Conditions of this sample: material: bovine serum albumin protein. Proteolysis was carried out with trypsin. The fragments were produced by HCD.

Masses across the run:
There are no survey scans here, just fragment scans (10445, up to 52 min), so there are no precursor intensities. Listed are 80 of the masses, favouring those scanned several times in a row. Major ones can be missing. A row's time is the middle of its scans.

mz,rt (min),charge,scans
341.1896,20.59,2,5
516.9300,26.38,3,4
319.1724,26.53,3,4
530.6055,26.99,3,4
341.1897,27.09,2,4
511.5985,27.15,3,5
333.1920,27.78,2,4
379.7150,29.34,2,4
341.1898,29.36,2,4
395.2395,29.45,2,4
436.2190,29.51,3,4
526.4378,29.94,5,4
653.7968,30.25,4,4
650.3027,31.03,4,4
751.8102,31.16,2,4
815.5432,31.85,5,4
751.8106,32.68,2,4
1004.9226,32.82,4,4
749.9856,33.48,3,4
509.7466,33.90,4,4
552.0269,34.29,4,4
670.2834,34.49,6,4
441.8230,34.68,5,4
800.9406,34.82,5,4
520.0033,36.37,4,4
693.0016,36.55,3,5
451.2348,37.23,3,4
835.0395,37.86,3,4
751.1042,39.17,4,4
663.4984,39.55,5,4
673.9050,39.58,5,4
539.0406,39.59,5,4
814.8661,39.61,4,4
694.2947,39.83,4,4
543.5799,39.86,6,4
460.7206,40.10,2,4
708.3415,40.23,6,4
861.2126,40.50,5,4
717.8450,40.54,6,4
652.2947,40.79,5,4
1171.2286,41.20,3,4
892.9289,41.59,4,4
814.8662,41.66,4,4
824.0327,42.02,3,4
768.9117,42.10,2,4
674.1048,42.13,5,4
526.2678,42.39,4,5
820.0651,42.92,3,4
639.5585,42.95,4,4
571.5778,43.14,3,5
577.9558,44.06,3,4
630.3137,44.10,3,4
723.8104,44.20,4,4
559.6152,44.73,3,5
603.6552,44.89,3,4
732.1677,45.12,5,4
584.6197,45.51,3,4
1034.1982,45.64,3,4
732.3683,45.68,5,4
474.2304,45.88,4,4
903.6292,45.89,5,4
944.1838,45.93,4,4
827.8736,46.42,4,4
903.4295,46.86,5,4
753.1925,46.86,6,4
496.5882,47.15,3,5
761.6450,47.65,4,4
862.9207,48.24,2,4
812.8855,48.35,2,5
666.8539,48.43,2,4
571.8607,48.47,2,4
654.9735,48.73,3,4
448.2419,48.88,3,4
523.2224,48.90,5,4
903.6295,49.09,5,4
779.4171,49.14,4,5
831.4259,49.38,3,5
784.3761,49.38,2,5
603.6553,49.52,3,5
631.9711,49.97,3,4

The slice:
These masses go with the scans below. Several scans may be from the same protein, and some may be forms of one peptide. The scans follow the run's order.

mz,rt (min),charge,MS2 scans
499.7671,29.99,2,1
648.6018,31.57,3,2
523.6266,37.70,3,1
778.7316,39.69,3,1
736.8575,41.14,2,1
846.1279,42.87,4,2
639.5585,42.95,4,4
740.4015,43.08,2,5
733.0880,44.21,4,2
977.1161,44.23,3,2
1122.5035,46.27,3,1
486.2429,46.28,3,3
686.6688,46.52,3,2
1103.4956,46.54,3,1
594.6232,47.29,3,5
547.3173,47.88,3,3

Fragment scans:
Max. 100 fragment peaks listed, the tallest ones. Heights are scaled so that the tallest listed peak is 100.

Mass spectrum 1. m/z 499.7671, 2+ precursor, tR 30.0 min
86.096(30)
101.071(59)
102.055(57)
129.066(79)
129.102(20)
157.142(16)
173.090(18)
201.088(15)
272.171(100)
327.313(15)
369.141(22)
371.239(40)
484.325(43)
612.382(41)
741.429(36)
Ion assignments:
| m/z | ion |
|---|---|
| 272.171 | y2+ |
| 129.066 | b2+ |
| 101.071 | a2+ |
| 102.055 | Imm-E |
| 484.325 | y4+ |
| 612.382 | y5+ |
| 371.239 | y3+ |
| 741.429 | y6+ |
| 86.096 | Imm-L/I |
| 369.141 | b4-H2O+ |
| 173.090 | internal AE-CO |
| 201.088 | internal AE |
Best match: GAEEQLVPR, 0.99
Protein: Alpha-1B-glycoprotein (A1BG, Q2KJF1)

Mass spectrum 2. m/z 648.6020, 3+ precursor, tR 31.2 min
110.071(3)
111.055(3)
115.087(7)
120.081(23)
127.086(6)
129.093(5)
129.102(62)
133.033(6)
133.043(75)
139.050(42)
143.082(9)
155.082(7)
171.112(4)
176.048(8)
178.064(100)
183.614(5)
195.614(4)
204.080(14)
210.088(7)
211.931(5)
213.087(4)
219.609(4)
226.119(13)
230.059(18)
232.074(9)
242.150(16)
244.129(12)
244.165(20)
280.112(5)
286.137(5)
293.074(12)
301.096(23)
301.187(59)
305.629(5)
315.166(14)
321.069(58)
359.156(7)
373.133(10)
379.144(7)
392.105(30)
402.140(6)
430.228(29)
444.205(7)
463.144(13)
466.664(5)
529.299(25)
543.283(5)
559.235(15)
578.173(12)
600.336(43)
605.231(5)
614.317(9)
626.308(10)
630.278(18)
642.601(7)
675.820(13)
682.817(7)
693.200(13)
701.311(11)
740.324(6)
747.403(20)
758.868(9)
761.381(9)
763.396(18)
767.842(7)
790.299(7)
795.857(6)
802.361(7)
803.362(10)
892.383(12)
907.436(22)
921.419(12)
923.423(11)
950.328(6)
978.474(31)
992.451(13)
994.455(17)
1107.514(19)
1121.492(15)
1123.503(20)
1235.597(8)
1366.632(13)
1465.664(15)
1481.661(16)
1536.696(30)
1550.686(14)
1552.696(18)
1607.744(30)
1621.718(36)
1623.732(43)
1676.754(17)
Ion assignments: no ion series assigned
Best match: unassigned

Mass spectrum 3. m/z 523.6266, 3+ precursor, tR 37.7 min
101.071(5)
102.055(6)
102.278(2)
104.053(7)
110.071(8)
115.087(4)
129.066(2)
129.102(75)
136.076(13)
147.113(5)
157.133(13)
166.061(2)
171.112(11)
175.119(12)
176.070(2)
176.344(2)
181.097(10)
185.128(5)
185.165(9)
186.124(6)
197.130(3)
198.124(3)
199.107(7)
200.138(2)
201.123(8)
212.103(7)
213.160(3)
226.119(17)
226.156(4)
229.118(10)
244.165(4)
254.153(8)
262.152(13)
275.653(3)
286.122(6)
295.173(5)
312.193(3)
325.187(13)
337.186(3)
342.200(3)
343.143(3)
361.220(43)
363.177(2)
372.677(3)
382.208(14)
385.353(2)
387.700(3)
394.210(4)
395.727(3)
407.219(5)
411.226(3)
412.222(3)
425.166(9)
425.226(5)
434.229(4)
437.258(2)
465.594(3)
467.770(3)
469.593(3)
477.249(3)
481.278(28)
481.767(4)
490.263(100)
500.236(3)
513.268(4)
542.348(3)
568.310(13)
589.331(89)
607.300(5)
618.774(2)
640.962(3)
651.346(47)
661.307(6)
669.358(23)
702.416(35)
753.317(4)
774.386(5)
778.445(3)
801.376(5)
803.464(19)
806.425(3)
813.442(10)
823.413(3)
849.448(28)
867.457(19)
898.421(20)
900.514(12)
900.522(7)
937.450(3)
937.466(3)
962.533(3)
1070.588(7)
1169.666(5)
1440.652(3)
Ion assignments:
| m/z | ion |
|---|---|
| 490.263 | y4+ |
| 589.331 | y5+ |
| 129.102 | a1+ |
| 651.346 | b6-H2O+ |
| 361.220 | y3+ |
| 702.416 | y6+ |
| 849.448 | b8-H2O+ |
| 481.278 | b4+ |
| 669.358 | b6+ |
| 803.464 | y7+ |
| 867.457 | b8+ |
| 226.119 | internal PQ |
| 382.208 | b3+ |
| 262.152 | y2+ |
| 568.310 | b5+ |
| 325.187 | internal PQV |
| 175.119 | y1+ |
| 900.514 | y8+ |
| 171.112 | internal TP-CO |
| 181.097 | internal TP-H2O |
| 229.118 | internal VE |
| 185.165 | internal LV-CO |
| 201.123 | internal VE-CO |
| 254.153 | b2+ |
| 199.107 | internal TP |
| 1070.588 | y10-H2O+ |
| 102.055 | Imm-E |
| 295.173 | y5++ |
| 101.071 | Imm-Q |
| 226.156 | a2+ |
| 513.268 | internal PQVST |
| 198.124 | internal PQ-CO |
| 213.160 | internal LV |
| 412.222 | internal PQVS |
| 342.200 | internal LVE |
| 312.193 | internal PTL |
| 962.533 | b9-H2O+ |
Best match: (+57.02)-VPQVSTPTLVEVSR, 0.75
Protein: Albumin (ALB, P02769), if the peptide is right

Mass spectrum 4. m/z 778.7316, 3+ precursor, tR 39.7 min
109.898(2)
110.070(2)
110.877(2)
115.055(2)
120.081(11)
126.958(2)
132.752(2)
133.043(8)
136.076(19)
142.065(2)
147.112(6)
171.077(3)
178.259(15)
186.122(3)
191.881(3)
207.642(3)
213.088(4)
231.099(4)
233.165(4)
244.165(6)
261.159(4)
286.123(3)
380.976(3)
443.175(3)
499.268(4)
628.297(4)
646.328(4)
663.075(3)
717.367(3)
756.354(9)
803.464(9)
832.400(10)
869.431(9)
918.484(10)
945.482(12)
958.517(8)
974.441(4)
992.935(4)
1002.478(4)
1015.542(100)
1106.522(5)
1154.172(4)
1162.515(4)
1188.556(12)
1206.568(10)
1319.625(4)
Ion assignments:
| m/z | ion |
|---|---|
| 1015.542 | y8+ |
| 945.482 | b8+ |
| 1188.556 | b10-H2O+ |
| 120.081 | Imm-F |
| 1206.568 | b10+ |
| 832.400 | b7+ |
| 918.484 | y7+ |
| 756.354 | internal PDTEK(+57.02)Q |
| 803.464 | y6+ |
| 133.043 | Imm-C(cam) |
| 147.112 | y1+ |
| 499.268 | y8-H2O++ |
| 261.159 | b2+ |
| 233.165 | a2+ |
| 1319.625 | b11+ |
| 646.328 | b5+ |
| 213.088 | internal PD |
| 231.099 | internal TE |
| 443.175 | internal PDTE |
| 717.367 | b6+ |
| 110.070 | Imm-H |
Best match: LFTFHADIC(+57.02)TLPDTEK(+57.02)QIK, 0.40; LFTFHADIC(+57.02)TLPDTE(+57.02)KQIK, 0.30
Positional isomers that this scan does not fully resolve.
Protein: Albumin (ALB, P02769), if the peptide is right

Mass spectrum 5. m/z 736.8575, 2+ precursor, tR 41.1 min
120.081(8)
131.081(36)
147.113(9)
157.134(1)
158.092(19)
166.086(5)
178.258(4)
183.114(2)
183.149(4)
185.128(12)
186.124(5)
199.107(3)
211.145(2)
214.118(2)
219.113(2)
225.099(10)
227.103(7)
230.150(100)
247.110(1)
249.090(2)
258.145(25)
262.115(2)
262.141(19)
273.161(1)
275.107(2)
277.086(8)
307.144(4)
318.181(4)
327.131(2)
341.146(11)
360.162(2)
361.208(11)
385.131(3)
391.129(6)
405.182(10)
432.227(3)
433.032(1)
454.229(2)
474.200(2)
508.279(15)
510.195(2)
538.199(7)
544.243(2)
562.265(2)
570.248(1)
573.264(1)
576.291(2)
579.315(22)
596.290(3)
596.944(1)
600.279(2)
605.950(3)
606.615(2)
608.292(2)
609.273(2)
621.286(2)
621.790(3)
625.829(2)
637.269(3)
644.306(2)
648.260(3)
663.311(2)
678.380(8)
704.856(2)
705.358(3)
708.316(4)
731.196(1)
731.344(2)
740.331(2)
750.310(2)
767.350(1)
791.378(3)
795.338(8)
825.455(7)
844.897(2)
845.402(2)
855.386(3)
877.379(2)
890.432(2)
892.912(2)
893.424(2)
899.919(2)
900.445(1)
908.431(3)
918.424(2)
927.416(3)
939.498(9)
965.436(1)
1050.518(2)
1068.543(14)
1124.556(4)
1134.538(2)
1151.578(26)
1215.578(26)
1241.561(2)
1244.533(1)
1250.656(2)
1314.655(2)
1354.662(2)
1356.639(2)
Ion assignments:
| m/z | ion |
|---|---|
| 230.150 | a2+ |
| 131.081 | a1+ |
| 1215.578 | y10+ |
| 1151.578 | y10-CH4SO+ |
| 258.145 | b2+ |
| 579.315 | y5+ |
| 262.141 | y2+ |
| 508.279 | y4+ |
| 1068.543 | y9+ |
| 361.208 | y3+ |
| 405.182 | b3+ |
| 939.498 | y8+ |
| 147.113 | y1+ |
| 678.380 | y6+ |
| 120.081 | Imm-F |
| 795.338 | b6+ |
| 277.086 | internal M(+15.99)E |
| 825.455 | y7+ |
| 538.199 | internal M(+15.99)ENF |
| 391.129 | internal M(+15.99)EN |
| 318.181 | internal FVA |
| 432.227 | internal NFVA |
| 705.358 | p-CH4SO++ isotope |
| 648.260 | b5+ |
| 608.292 | y10++ |
| 219.113 | internal AF |
| 1050.518 | y9-H2O+ |
| 249.090 | internal M(+15.99)E-CO |
| 1314.655 | y11+ |
| 576.291 | y10-CH4SO++ |
| 704.856 | p-CH4SO++ |
| 877.379 | b7-NH3+ |
| 965.436 | b8+ |
| 247.110 | internal VM(+15.99) |
Best match: (+57.02)-TVM(+15.99)ENFVAFVDK, 0.80
Protein: Albumin (ALB, P02769), if the peptide is right

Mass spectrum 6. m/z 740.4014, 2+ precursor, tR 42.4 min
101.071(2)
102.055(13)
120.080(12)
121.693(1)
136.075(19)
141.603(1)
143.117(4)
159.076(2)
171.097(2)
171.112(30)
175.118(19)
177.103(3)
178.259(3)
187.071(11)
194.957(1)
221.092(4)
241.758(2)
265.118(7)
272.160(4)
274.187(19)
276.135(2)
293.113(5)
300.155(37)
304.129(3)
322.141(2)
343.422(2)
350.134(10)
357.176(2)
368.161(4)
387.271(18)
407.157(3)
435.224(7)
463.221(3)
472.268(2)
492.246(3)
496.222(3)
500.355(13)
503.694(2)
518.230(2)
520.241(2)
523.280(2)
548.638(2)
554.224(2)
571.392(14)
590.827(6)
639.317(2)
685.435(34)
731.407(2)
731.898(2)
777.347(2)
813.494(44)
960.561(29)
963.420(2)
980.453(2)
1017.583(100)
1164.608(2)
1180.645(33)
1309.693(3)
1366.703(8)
Ion assignments:
| m/z | ion |
|---|---|
| 1017.583 | y9+ |
| 813.494 | y7+ |
| 300.155 | b3+ |
| 685.435 | y6+ |
| 1180.645 | y10+ |
| 171.112 | b2+ |
| 960.561 | y8+ |
| 175.118 | y1+ |
| 274.187 | y2+ |
| 136.075 | Imm-Y |
| 387.271 | y3+ |
| 571.392 | y5+ |
| 500.355 | y4+ |
| 102.055 | Imm-E |
| 120.080 | Imm-F |
| 187.071 | internal GE |
| 350.134 | internal GEY |
| 1366.703 | y12+ |
| 435.224 | a4+ |
| 265.118 | internal EY-CO |
| 590.827 | y10++ |
| 293.113 | internal EY |
| 221.092 | internal YG |
| 272.160 | a3+ |
| 143.117 | a2+ |
| 368.161 | internal YGF |
| 407.157 | internal GEYG |
| 463.221 | b4+ |
| 1309.693 | y11+ |
| 492.246 | a5+ |
| 496.222 | internal YGFQ |
| 276.135 | internal FQ |
| 963.420 | b9-NH3+ |
| 520.241 | b5+ |
| 472.268 | y8-NH3++ |
| 980.453 | b9+ |
| 101.071 | Imm-Q |
| 159.076 | internal GE-CO |
Best match: LGEYGFQNALIVR, 0.99
Protein: Albumin (ALB, P02769)

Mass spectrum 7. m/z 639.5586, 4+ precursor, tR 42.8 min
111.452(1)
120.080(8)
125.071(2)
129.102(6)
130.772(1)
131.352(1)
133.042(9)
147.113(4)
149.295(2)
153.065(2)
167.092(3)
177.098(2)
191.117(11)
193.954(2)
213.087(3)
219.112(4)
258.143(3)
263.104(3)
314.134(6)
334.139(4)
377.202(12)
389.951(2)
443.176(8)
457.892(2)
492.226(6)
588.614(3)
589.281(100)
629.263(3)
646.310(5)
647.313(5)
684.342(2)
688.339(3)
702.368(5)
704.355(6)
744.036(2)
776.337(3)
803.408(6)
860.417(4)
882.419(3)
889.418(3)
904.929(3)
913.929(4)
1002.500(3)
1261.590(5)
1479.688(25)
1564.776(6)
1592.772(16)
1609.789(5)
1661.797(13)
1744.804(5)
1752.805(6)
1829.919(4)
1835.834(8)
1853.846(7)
Ion assignments:
| m/z | ion |
|---|---|
| 589.281 | y5+ |
| 1479.688 | b12+ |
| 1592.772 | b13+ |
| 377.202 | y3+ |
| 191.117 | a2+ |
| 133.042 | Imm-C(cam) |
| 1835.834 | b15-H2O+ |
| 120.080 | Imm-F |
| 443.176 | internal PDTE |
| 1853.846 | b15+ |
| 129.102 | y1-H2O+ |
| 314.134 | internal PDT |
| 1752.805 | b14+ |
| 704.355 | b6+ |
| 1564.776 | a13+ |
| 492.226 | y4+ |
| 803.408 | y7+ |
| 702.368 | y6+ |
| 647.313 | b10++ |
| 219.112 | b2+ |
| 147.113 | y1+ |
| 334.139 | b3+ |
| 258.143 | y2-H2O+ |
| 213.087 | internal PD |
| 263.104 | internal FD |
Best match: AFDEKLFTFH(+57.02)ADIC(+57.02)TLPDTEK, 0.55; AFDEK(+57.02)LFTFHADIC(+57.02)TLPDTEK, 0.05
Positional isomers that this scan does not fully resolve.
Protein: Albumin (ALB, P02769), if the peptide is right

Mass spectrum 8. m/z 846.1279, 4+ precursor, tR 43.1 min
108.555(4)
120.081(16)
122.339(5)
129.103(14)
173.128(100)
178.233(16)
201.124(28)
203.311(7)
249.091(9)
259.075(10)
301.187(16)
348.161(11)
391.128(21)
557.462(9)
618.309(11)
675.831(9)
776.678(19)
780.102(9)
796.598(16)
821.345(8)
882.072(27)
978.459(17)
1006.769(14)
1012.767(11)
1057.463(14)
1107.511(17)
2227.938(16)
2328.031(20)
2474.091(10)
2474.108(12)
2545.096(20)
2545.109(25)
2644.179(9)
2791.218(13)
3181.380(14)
Ion assignments:
| m/z | ion |
|---|---|
| 173.128 | a2+ |
| 201.124 | b2+ |
| 882.072 | y23+++ |
| 2545.109 | y22+ |
| 391.128 | internal M(+15.99)EN |
| 1107.511 | y10+ |
| 978.459 | y9+ |
| 120.081 | Imm-F |
| 301.187 | y3+ |
| 2227.938 | y19+ |
| 129.103 | y1-H2O+ |
| 3181.380 | y27+ |
| 2791.218 | y24+ |
| 618.309 | y11++ |
| 348.161 | b3+ |
| 2474.091 | y21+ |
| 2644.179 | y23+ |
| 675.831 | y12++ |
Best match: TVM(+15.99)ENFVAFVDK(+57.02)C(+57.02)C(+57.02)AADDKEAC(+57.02)FAVEGPK, 0.15; TVM(+15.99)ENFVAFVDKC(+57.02)C(+57.02)AAD(+57.02)DKEAC(+57.02)FAVEGPK, 0.05; TVM(+15.99)ENFVAFVD(+57.02)KC(+57.02)C(+57.02)AADDKEAC(+57.02)FAVEGPK, 0.05
Positional isomers that this scan does not fully resolve.
Protein: Albumin (ALB, P02769), if the peptide is right

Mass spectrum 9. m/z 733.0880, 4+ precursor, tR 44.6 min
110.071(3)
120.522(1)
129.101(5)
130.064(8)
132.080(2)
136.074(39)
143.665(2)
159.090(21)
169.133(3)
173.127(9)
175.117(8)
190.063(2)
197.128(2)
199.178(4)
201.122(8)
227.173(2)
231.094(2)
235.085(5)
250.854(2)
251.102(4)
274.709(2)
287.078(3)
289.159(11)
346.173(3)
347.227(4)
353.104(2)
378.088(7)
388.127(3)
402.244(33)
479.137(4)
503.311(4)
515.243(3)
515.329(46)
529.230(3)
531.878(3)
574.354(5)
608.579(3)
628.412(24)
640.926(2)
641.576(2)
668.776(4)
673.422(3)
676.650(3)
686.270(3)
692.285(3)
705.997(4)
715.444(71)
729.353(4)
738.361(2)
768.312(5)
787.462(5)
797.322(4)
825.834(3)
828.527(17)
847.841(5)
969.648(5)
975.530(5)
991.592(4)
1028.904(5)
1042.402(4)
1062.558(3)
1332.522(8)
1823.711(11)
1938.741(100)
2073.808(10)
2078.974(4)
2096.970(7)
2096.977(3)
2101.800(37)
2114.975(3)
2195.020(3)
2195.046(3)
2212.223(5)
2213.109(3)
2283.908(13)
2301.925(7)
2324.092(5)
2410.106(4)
Ion assignments:
| m/z | ion |
|---|---|
| 1938.741 | b15+ |
| 715.444 | y6+ |
| 515.329 | y4+ |
| 136.074 | Imm-Y |
| 2101.800 | b16+ |
| 402.244 | y3+ |
| 628.412 | y5+ |
| 828.527 | y7+ |
| 2283.908 | b18-H2O+ |
| 1823.711 | b14+ |
| 289.159 | y2+ |
| 2073.808 | a16+ |
| 173.127 | internal LS-CO |
| 175.117 | y1+ |
| 201.122 | internal LS |
| 378.088 | b2+ |
| 2301.925 | b18+ |
| 847.841 | b13++ |
| 2078.974 | y17-H2O+ |
| 797.322 | b12++ |
| 668.776 | b10++ |
| 199.178 | internal LI-CO |
| 991.592 | y8+ |
| 1042.402 | b16-H2O++ |
| 479.137 | b3+ |
| 608.579 | b14+++ |
| 531.878 | b12+++ |
| 686.270 | b5-H2O+ |
| 227.173 | internal LI |
| 190.063 | a1+ |
Best match: (+57.02)-C(+57.02)C(+57.02)TKPESERMPC(+57.02)TEDYLSLILNR, 0.90
Protein: Albumin (ALB, P02769)

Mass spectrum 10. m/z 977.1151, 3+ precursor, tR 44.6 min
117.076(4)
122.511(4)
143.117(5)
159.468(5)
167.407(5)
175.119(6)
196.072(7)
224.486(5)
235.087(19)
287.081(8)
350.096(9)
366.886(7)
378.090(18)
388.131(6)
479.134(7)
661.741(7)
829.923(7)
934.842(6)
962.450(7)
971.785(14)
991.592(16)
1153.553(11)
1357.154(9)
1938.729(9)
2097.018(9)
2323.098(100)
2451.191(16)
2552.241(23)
Ion assignments:
| m/z | ion |
|---|---|
| 2323.098 | y19+ |
| 2552.241 | y21+ |
| 378.090 | b2+ |
| 2451.191 | y20+ |
| 991.592 | y8+ |
| 1153.553 | y19-NH3++ |
| 350.096 | a2+ |
| 1938.729 | b15+ |
| 2097.018 | y17+ |
| 479.134 | b3+ |
| 175.119 | y1+ |
Best match: (+57.02)-C(+57.02)C(+57.02)TKPESERMPC(+57.02)TEDYLSLILNR, 0.40
Protein: Albumin (ALB, P02769), if the peptide is right

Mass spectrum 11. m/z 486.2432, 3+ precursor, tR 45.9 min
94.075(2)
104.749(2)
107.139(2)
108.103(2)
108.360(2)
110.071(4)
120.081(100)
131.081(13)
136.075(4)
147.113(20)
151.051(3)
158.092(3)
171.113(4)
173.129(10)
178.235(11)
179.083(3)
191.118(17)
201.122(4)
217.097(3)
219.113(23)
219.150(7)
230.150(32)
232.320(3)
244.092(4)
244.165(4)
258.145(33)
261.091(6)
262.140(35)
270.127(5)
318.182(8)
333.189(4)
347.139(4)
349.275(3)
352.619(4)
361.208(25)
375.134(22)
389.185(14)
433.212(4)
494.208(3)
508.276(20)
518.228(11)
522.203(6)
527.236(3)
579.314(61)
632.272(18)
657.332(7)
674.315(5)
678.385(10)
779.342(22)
Ion assignments:
| m/z | ion |
|---|---|
| 120.081 | Imm-F |
| 579.314 | y5+ |
| 262.140 | y2+ |
| 258.145 | b2+ |
| 230.150 | a2+ |
| 361.208 | y3+ |
| 219.113 | internal AF |
| 375.134 | internal MEN |
| 779.342 | b6+ |
| 147.113 | y1+ |
| 508.276 | y4+ |
| 632.272 | b5+ |
| 191.118 | internal AF-CO |
| 389.185 | b3+ |
| 131.081 | a1+ |
| 518.228 | b4+ |
| 678.385 | y6+ |
| 318.182 | internal FVA |
| 261.091 | internal ME |
| 522.203 | internal MENF |
| 244.092 | internal EN |
| 433.212 | internal AFVD |
| 171.113 | internal VA |
Best match: (+57.02)-TVMENFVAFVDK, 0.75
Protein: Albumin (ALB, P02769), if the peptide is right

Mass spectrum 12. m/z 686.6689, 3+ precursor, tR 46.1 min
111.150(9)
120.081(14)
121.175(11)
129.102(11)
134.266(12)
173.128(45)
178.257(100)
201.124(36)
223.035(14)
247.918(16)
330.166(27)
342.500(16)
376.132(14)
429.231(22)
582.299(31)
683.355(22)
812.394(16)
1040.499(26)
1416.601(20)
Ion assignments:
| m/z | ion |
|---|---|
| 173.128 | a2+ |
| 201.124 | b2+ |
| 582.299 | y4+ |
| 330.166 | b3+ |
| 1040.499 | y8+ |
| 429.231 | b4+ |
| 683.355 | y5+ |
| 812.394 | y6+ |
| 120.081 | Imm-F |
Best match: TVEVPMM(+15.99)TLDLETPYFR, 0.45; TVEVPM(+15.99)MTLDLETPYFR, 0.45
Positional isomers that this scan does not fully resolve.
Protein: Serpin A3-1 (SERPINA3-1, Q9TTE1) (or a close relative)

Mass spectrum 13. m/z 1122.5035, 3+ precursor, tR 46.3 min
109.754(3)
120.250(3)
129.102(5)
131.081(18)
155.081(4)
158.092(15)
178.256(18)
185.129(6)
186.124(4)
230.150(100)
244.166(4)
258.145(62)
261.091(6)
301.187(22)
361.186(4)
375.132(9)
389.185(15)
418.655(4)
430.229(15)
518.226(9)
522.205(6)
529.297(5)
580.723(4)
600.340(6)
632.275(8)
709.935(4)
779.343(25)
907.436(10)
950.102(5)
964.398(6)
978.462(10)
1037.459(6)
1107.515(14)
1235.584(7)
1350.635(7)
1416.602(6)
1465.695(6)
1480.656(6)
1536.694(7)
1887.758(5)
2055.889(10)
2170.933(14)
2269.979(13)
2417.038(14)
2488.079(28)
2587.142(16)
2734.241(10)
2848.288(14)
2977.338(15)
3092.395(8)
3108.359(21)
Ion assignments:
| m/z | ion |
|---|---|
| 230.150 | a2+ |
| 258.145 | b2+ |
| 2488.079 | y22+ |
| 779.343 | b6+ |
| 301.187 | y3+ |
| 3108.359 | y27+ |
| 131.081 | a1+ |
| 2587.142 | y23+ |
| 389.185 | b3+ |
| 430.229 | y4+ |
| 2977.338 | y26+ |
| 2848.288 | y25+ |
| 1107.515 | y10+ |
| 2417.038 | y21+ |
| 2170.933 | y19+ |
| 2269.979 | y20+ |
| 978.462 | y9+ |
| 2734.241 | y24+ |
| 2055.889 | y18+ |
| 907.436 | y8+ |
| 375.132 | internal MEN |
| 518.226 | b4+ |
| 632.275 | b5+ |
| 1235.584 | y11+ |
| 1536.694 | y14+ |
| 1350.635 | y12+ |
| 261.091 | internal ME |
| 522.205 | internal MENF |
| 600.340 | y6+ |
| 1480.656 | y26-NH3++ |
| 964.398 | y17++ |
| 529.297 | y5+ |
| 129.102 | y1-H2O+ |
| 244.166 | y2+ |
| 361.186 | a3+ |
| 155.081 | internal GP |
Best match: (+57.02)-TVMENFVAFVDKC(+57.02)C(+57.02)AADDKEAC(+57.02)FAVEGPK, 0.65
Protein: Albumin (ALB, P02769), if the peptide is right

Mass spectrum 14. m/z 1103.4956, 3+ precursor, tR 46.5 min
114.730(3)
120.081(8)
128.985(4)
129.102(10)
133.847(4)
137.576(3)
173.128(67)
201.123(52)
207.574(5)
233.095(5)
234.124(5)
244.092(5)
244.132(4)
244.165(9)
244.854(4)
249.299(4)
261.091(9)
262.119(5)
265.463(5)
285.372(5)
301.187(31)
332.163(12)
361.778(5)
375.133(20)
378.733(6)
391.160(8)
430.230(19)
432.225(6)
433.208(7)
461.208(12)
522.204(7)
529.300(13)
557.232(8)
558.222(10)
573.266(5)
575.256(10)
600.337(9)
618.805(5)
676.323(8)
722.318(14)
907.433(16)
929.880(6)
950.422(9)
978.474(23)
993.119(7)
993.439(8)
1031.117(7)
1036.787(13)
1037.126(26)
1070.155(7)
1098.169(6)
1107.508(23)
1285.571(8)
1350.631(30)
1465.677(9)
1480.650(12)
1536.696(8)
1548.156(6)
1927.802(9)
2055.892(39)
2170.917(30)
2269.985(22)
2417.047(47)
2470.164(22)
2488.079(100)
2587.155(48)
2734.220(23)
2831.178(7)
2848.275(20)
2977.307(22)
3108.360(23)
Ion assignments:
| m/z | ion |
|---|---|
| 2488.079 | y22+ |
| 173.128 | a2+ |
| 201.123 | b2+ |
| 2587.155 | y23+ |
| 2417.047 | y21+ |
| 2055.892 | y18+ |
| 301.187 | y3+ |
| 2170.917 | y19+ |
| 1350.631 | y12+ |
| 1037.126 | y27+++ isotope |
| 1107.508 | y10+ |
| 3108.360 | y27+ |
| 978.474 | y9+ |
| 2734.220 | y24+ |
| 2977.307 | y26+ |
| 2269.985 | y20+ |
| 375.133 | internal MEN |
| 2848.275 | y25+ |
| 430.230 | y4+ |
| 907.433 | y8+ |
| 722.318 | b6+ |
| 529.300 | y5+ |
| 1036.787 | y27+++ |
| 461.208 | b4+ |
| 1480.650 | y26-NH3++ |
| 332.163 | b3+ |
| 129.102 | y1-H2O+ |
| 558.222 | b5-NH3+ |
| 575.256 | b5+ |
| 261.091 | internal ME |
| 244.165 | y2+ |
| 600.337 | y6+ |
| 1927.802 | y17+ |
| 1465.677 | y13+ |
| 1536.696 | y14+ |
| 1285.571 | y23-NH3++ |
| 557.232 | b5-H2O+ |
| 120.081 | Imm-F |
| 391.160 | internal ENF |
| 522.204 | internal MENF |
| 433.208 | a4+ |
| 432.225 | internal NFVA |
| 262.119 | internal NF |
| 234.124 | internal NF-CO |
| 244.092 | internal EN |
| 233.095 | internal ME-CO |
Best match: TVMENFVAFVDKC(+57.02)C(+57.02)AADDKEAC(+57.02)FAVEGPK, 0.99
Protein: Albumin (ALB, P02769)

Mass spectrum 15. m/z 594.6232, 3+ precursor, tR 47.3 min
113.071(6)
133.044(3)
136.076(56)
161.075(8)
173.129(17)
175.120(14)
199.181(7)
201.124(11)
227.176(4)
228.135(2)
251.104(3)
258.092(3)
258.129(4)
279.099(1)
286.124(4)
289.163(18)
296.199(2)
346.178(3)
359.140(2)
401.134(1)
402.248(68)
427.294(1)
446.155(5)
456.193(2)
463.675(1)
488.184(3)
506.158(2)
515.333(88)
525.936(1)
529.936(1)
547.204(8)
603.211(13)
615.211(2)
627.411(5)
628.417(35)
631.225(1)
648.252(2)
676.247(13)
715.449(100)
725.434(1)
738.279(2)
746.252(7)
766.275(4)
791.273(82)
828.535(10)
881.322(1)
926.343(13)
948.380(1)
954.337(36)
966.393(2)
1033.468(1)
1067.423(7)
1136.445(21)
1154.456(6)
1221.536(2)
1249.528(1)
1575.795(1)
Against scan 9, the neutral mass is about 1147.48 Da lighter. Shared peaks include that scan's y1+, y2+, y3+, y4+, y5+, y6+ and y7+. Shifted by that mass: that scan's b14+ to 676.247 (b5+ here), b15+ to 791.273 (b6+ here), b16+ to 954.337 (b7+ here), b18+ to 1154.456 (b9+ here).
Ion assignments:
| m/z | ion |
|---|---|
| 715.449 | y6+ |
| 515.333 | y4+ |
| 791.273 | b6+ |
| 402.248 | y3+ |
| 136.076 | Imm-Y |
| 954.337 | b7+ |
| 628.417 | y5+ |
| 1136.445 | b9-H2O+ |
| 289.163 | y2+ |
| 173.129 | internal LS-CO |
| 175.120 | y1+ |
| 926.343 | a7+ |
| 676.247 | b5+ |
| 603.211 | internal PC(+57.02)TED |
| 201.124 | internal LS |
| 828.535 | y7+ |
| 161.075 | a1+ |
| 547.204 | b4+ |
| 199.181 | internal LI-CO |
| 1067.423 | b8+ |
| 1154.456 | b9+ |
| 446.155 | b3+ |
| 227.176 | internal LI |
| 286.124 | b2+ |
| 766.275 | internal PC(+57.02)TEDY |
| 258.129 | a2+ |
| 258.092 | internal PC(+57.02) |
| 488.184 | internal PC(+57.02)TE |
| 133.044 | Imm-C(cam) |
| 251.104 | internal DY-CO |
| 506.158 | internal C(+57.02)TED |
| 228.135 | internal LN |
| 359.140 | internal PC(+57.02)T |
| 648.252 | a5+ |
| 1249.528 | b10-H2O+ |
| 1575.795 | y13-H2O+ |
| 427.294 | internal LSLI |
| 279.099 | internal DY |
Best match: (+57.02)-MPC(+57.02)TEDYLSLILNR, 0.75
Protein: Albumin (ALB, P02769), if the peptide is right

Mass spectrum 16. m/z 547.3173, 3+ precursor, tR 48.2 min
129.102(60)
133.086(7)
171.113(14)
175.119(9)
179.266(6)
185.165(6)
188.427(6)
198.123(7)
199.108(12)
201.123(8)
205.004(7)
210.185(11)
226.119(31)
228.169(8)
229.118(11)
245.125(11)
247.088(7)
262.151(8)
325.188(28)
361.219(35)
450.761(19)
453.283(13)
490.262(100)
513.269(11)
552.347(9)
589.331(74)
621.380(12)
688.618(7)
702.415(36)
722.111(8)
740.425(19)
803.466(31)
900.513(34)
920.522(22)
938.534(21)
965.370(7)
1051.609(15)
Ion assignments:
| m/z | ion |
|---|---|
| 490.262 | y4+ |
| 589.331 | y5+ |
| 702.415 | y6+ |
| 361.219 | y3+ |
| 900.513 | y8+ |
| 226.119 | internal PQ |
| 803.466 | y7+ |
| 325.188 | internal VPQ |
| 920.522 | b9-H2O+ |
| 938.534 | b9+ |
| 450.761 | y8++ |
| 740.425 | b7+ |
| 1051.609 | b10+ |
| 171.113 | internal TP-CO |
| 453.283 | b4+ |
| 199.108 | internal TP |
| 621.380 | b6-H2O+ |
| 229.118 | internal VE |
| 245.125 | y2-NH3+ |
| 513.269 | internal PQVST |
| 552.347 | b5+ |
| 175.119 | y1+ |
| 262.151 | y2+ |
| 201.123 | internal VE-CO |
| 228.169 | b2+ |
| 198.123 | internal PQ-CO |
Best match: KVPQVSTPTLVEVSR, 0.99
Protein: Albumin (ALB, P02769)

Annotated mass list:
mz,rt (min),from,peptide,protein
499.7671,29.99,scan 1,GAEEQLVPR,A1BG
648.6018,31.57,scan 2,unknown,-
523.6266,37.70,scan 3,(+57.02)-VPQVSTPTLVEVSR (uncertain),"ALB, if the peptide is right"
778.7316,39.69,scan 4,LFTFHADIC(+57.02)TLPDTEK(+57.02)QIK (only a guess),"ALB, if the peptide is right"
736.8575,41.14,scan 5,(+57.02)-TVM(+15.99)ENFVAFVDK (uncertain),"ALB, if the peptide is right"
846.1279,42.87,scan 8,TVM(+15.99)ENFVAFVDK(+57.02)C(+57.02)C(+57.02)AADDKEAC(+57.02)FAVEGPK (only a guess),"ALB, if the peptide is right"
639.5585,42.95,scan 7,AFDEKLFTFH(+57.02)ADIC(+57.02)TLPDTEK (uncertain),"ALB, if the peptide is right"
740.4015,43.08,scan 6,LGEYGFQNALIVR,ALB
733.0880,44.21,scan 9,(+57.02)-C(+57.02)C(+57.02)TKPESERMPC(+57.02)TEDYLSLILNR,ALB
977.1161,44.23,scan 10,(+57.02)-C(+57.02)C(+57.02)TKPESERMPC(+57.02)TEDYLSLILNR (only a guess),"ALB, if the peptide is right"
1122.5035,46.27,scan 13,(+57.02)-TVMENFVAFVDKC(+57.02)C(+57.02)AADDKEAC(+57.02)FAVEGPK (uncertain),"ALB, if the peptide is right"
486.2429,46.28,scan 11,(+57.02)-TVMENFVAFVDK (uncertain),"ALB, if the peptide is right"
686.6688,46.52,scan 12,TVEVPMM(+15.99)TLDLETPYFR (site uncertain),SERPINA3-1 (or a close relative)
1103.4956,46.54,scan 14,TVMENFVAFVDKC(+57.02)C(+57.02)AADDKEAC(+57.02)FAVEGPK,ALB
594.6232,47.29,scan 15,(+57.02)-MPC(+57.02)TEDYLSLILNR (uncertain),"ALB, if the peptide is right"
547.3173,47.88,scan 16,KVPQVSTPTLVEVSR,ALB

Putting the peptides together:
- Scans 6, 9, 14 and 16: 4 peptides of Albumin (ALB, P02769). These scans cover residues 421-433, 437-451, 460-482 and 569-597 of its 607 residues. Scans 3, 4, 5, 7, 8, 10, 11, 13 and 15 may belong here too.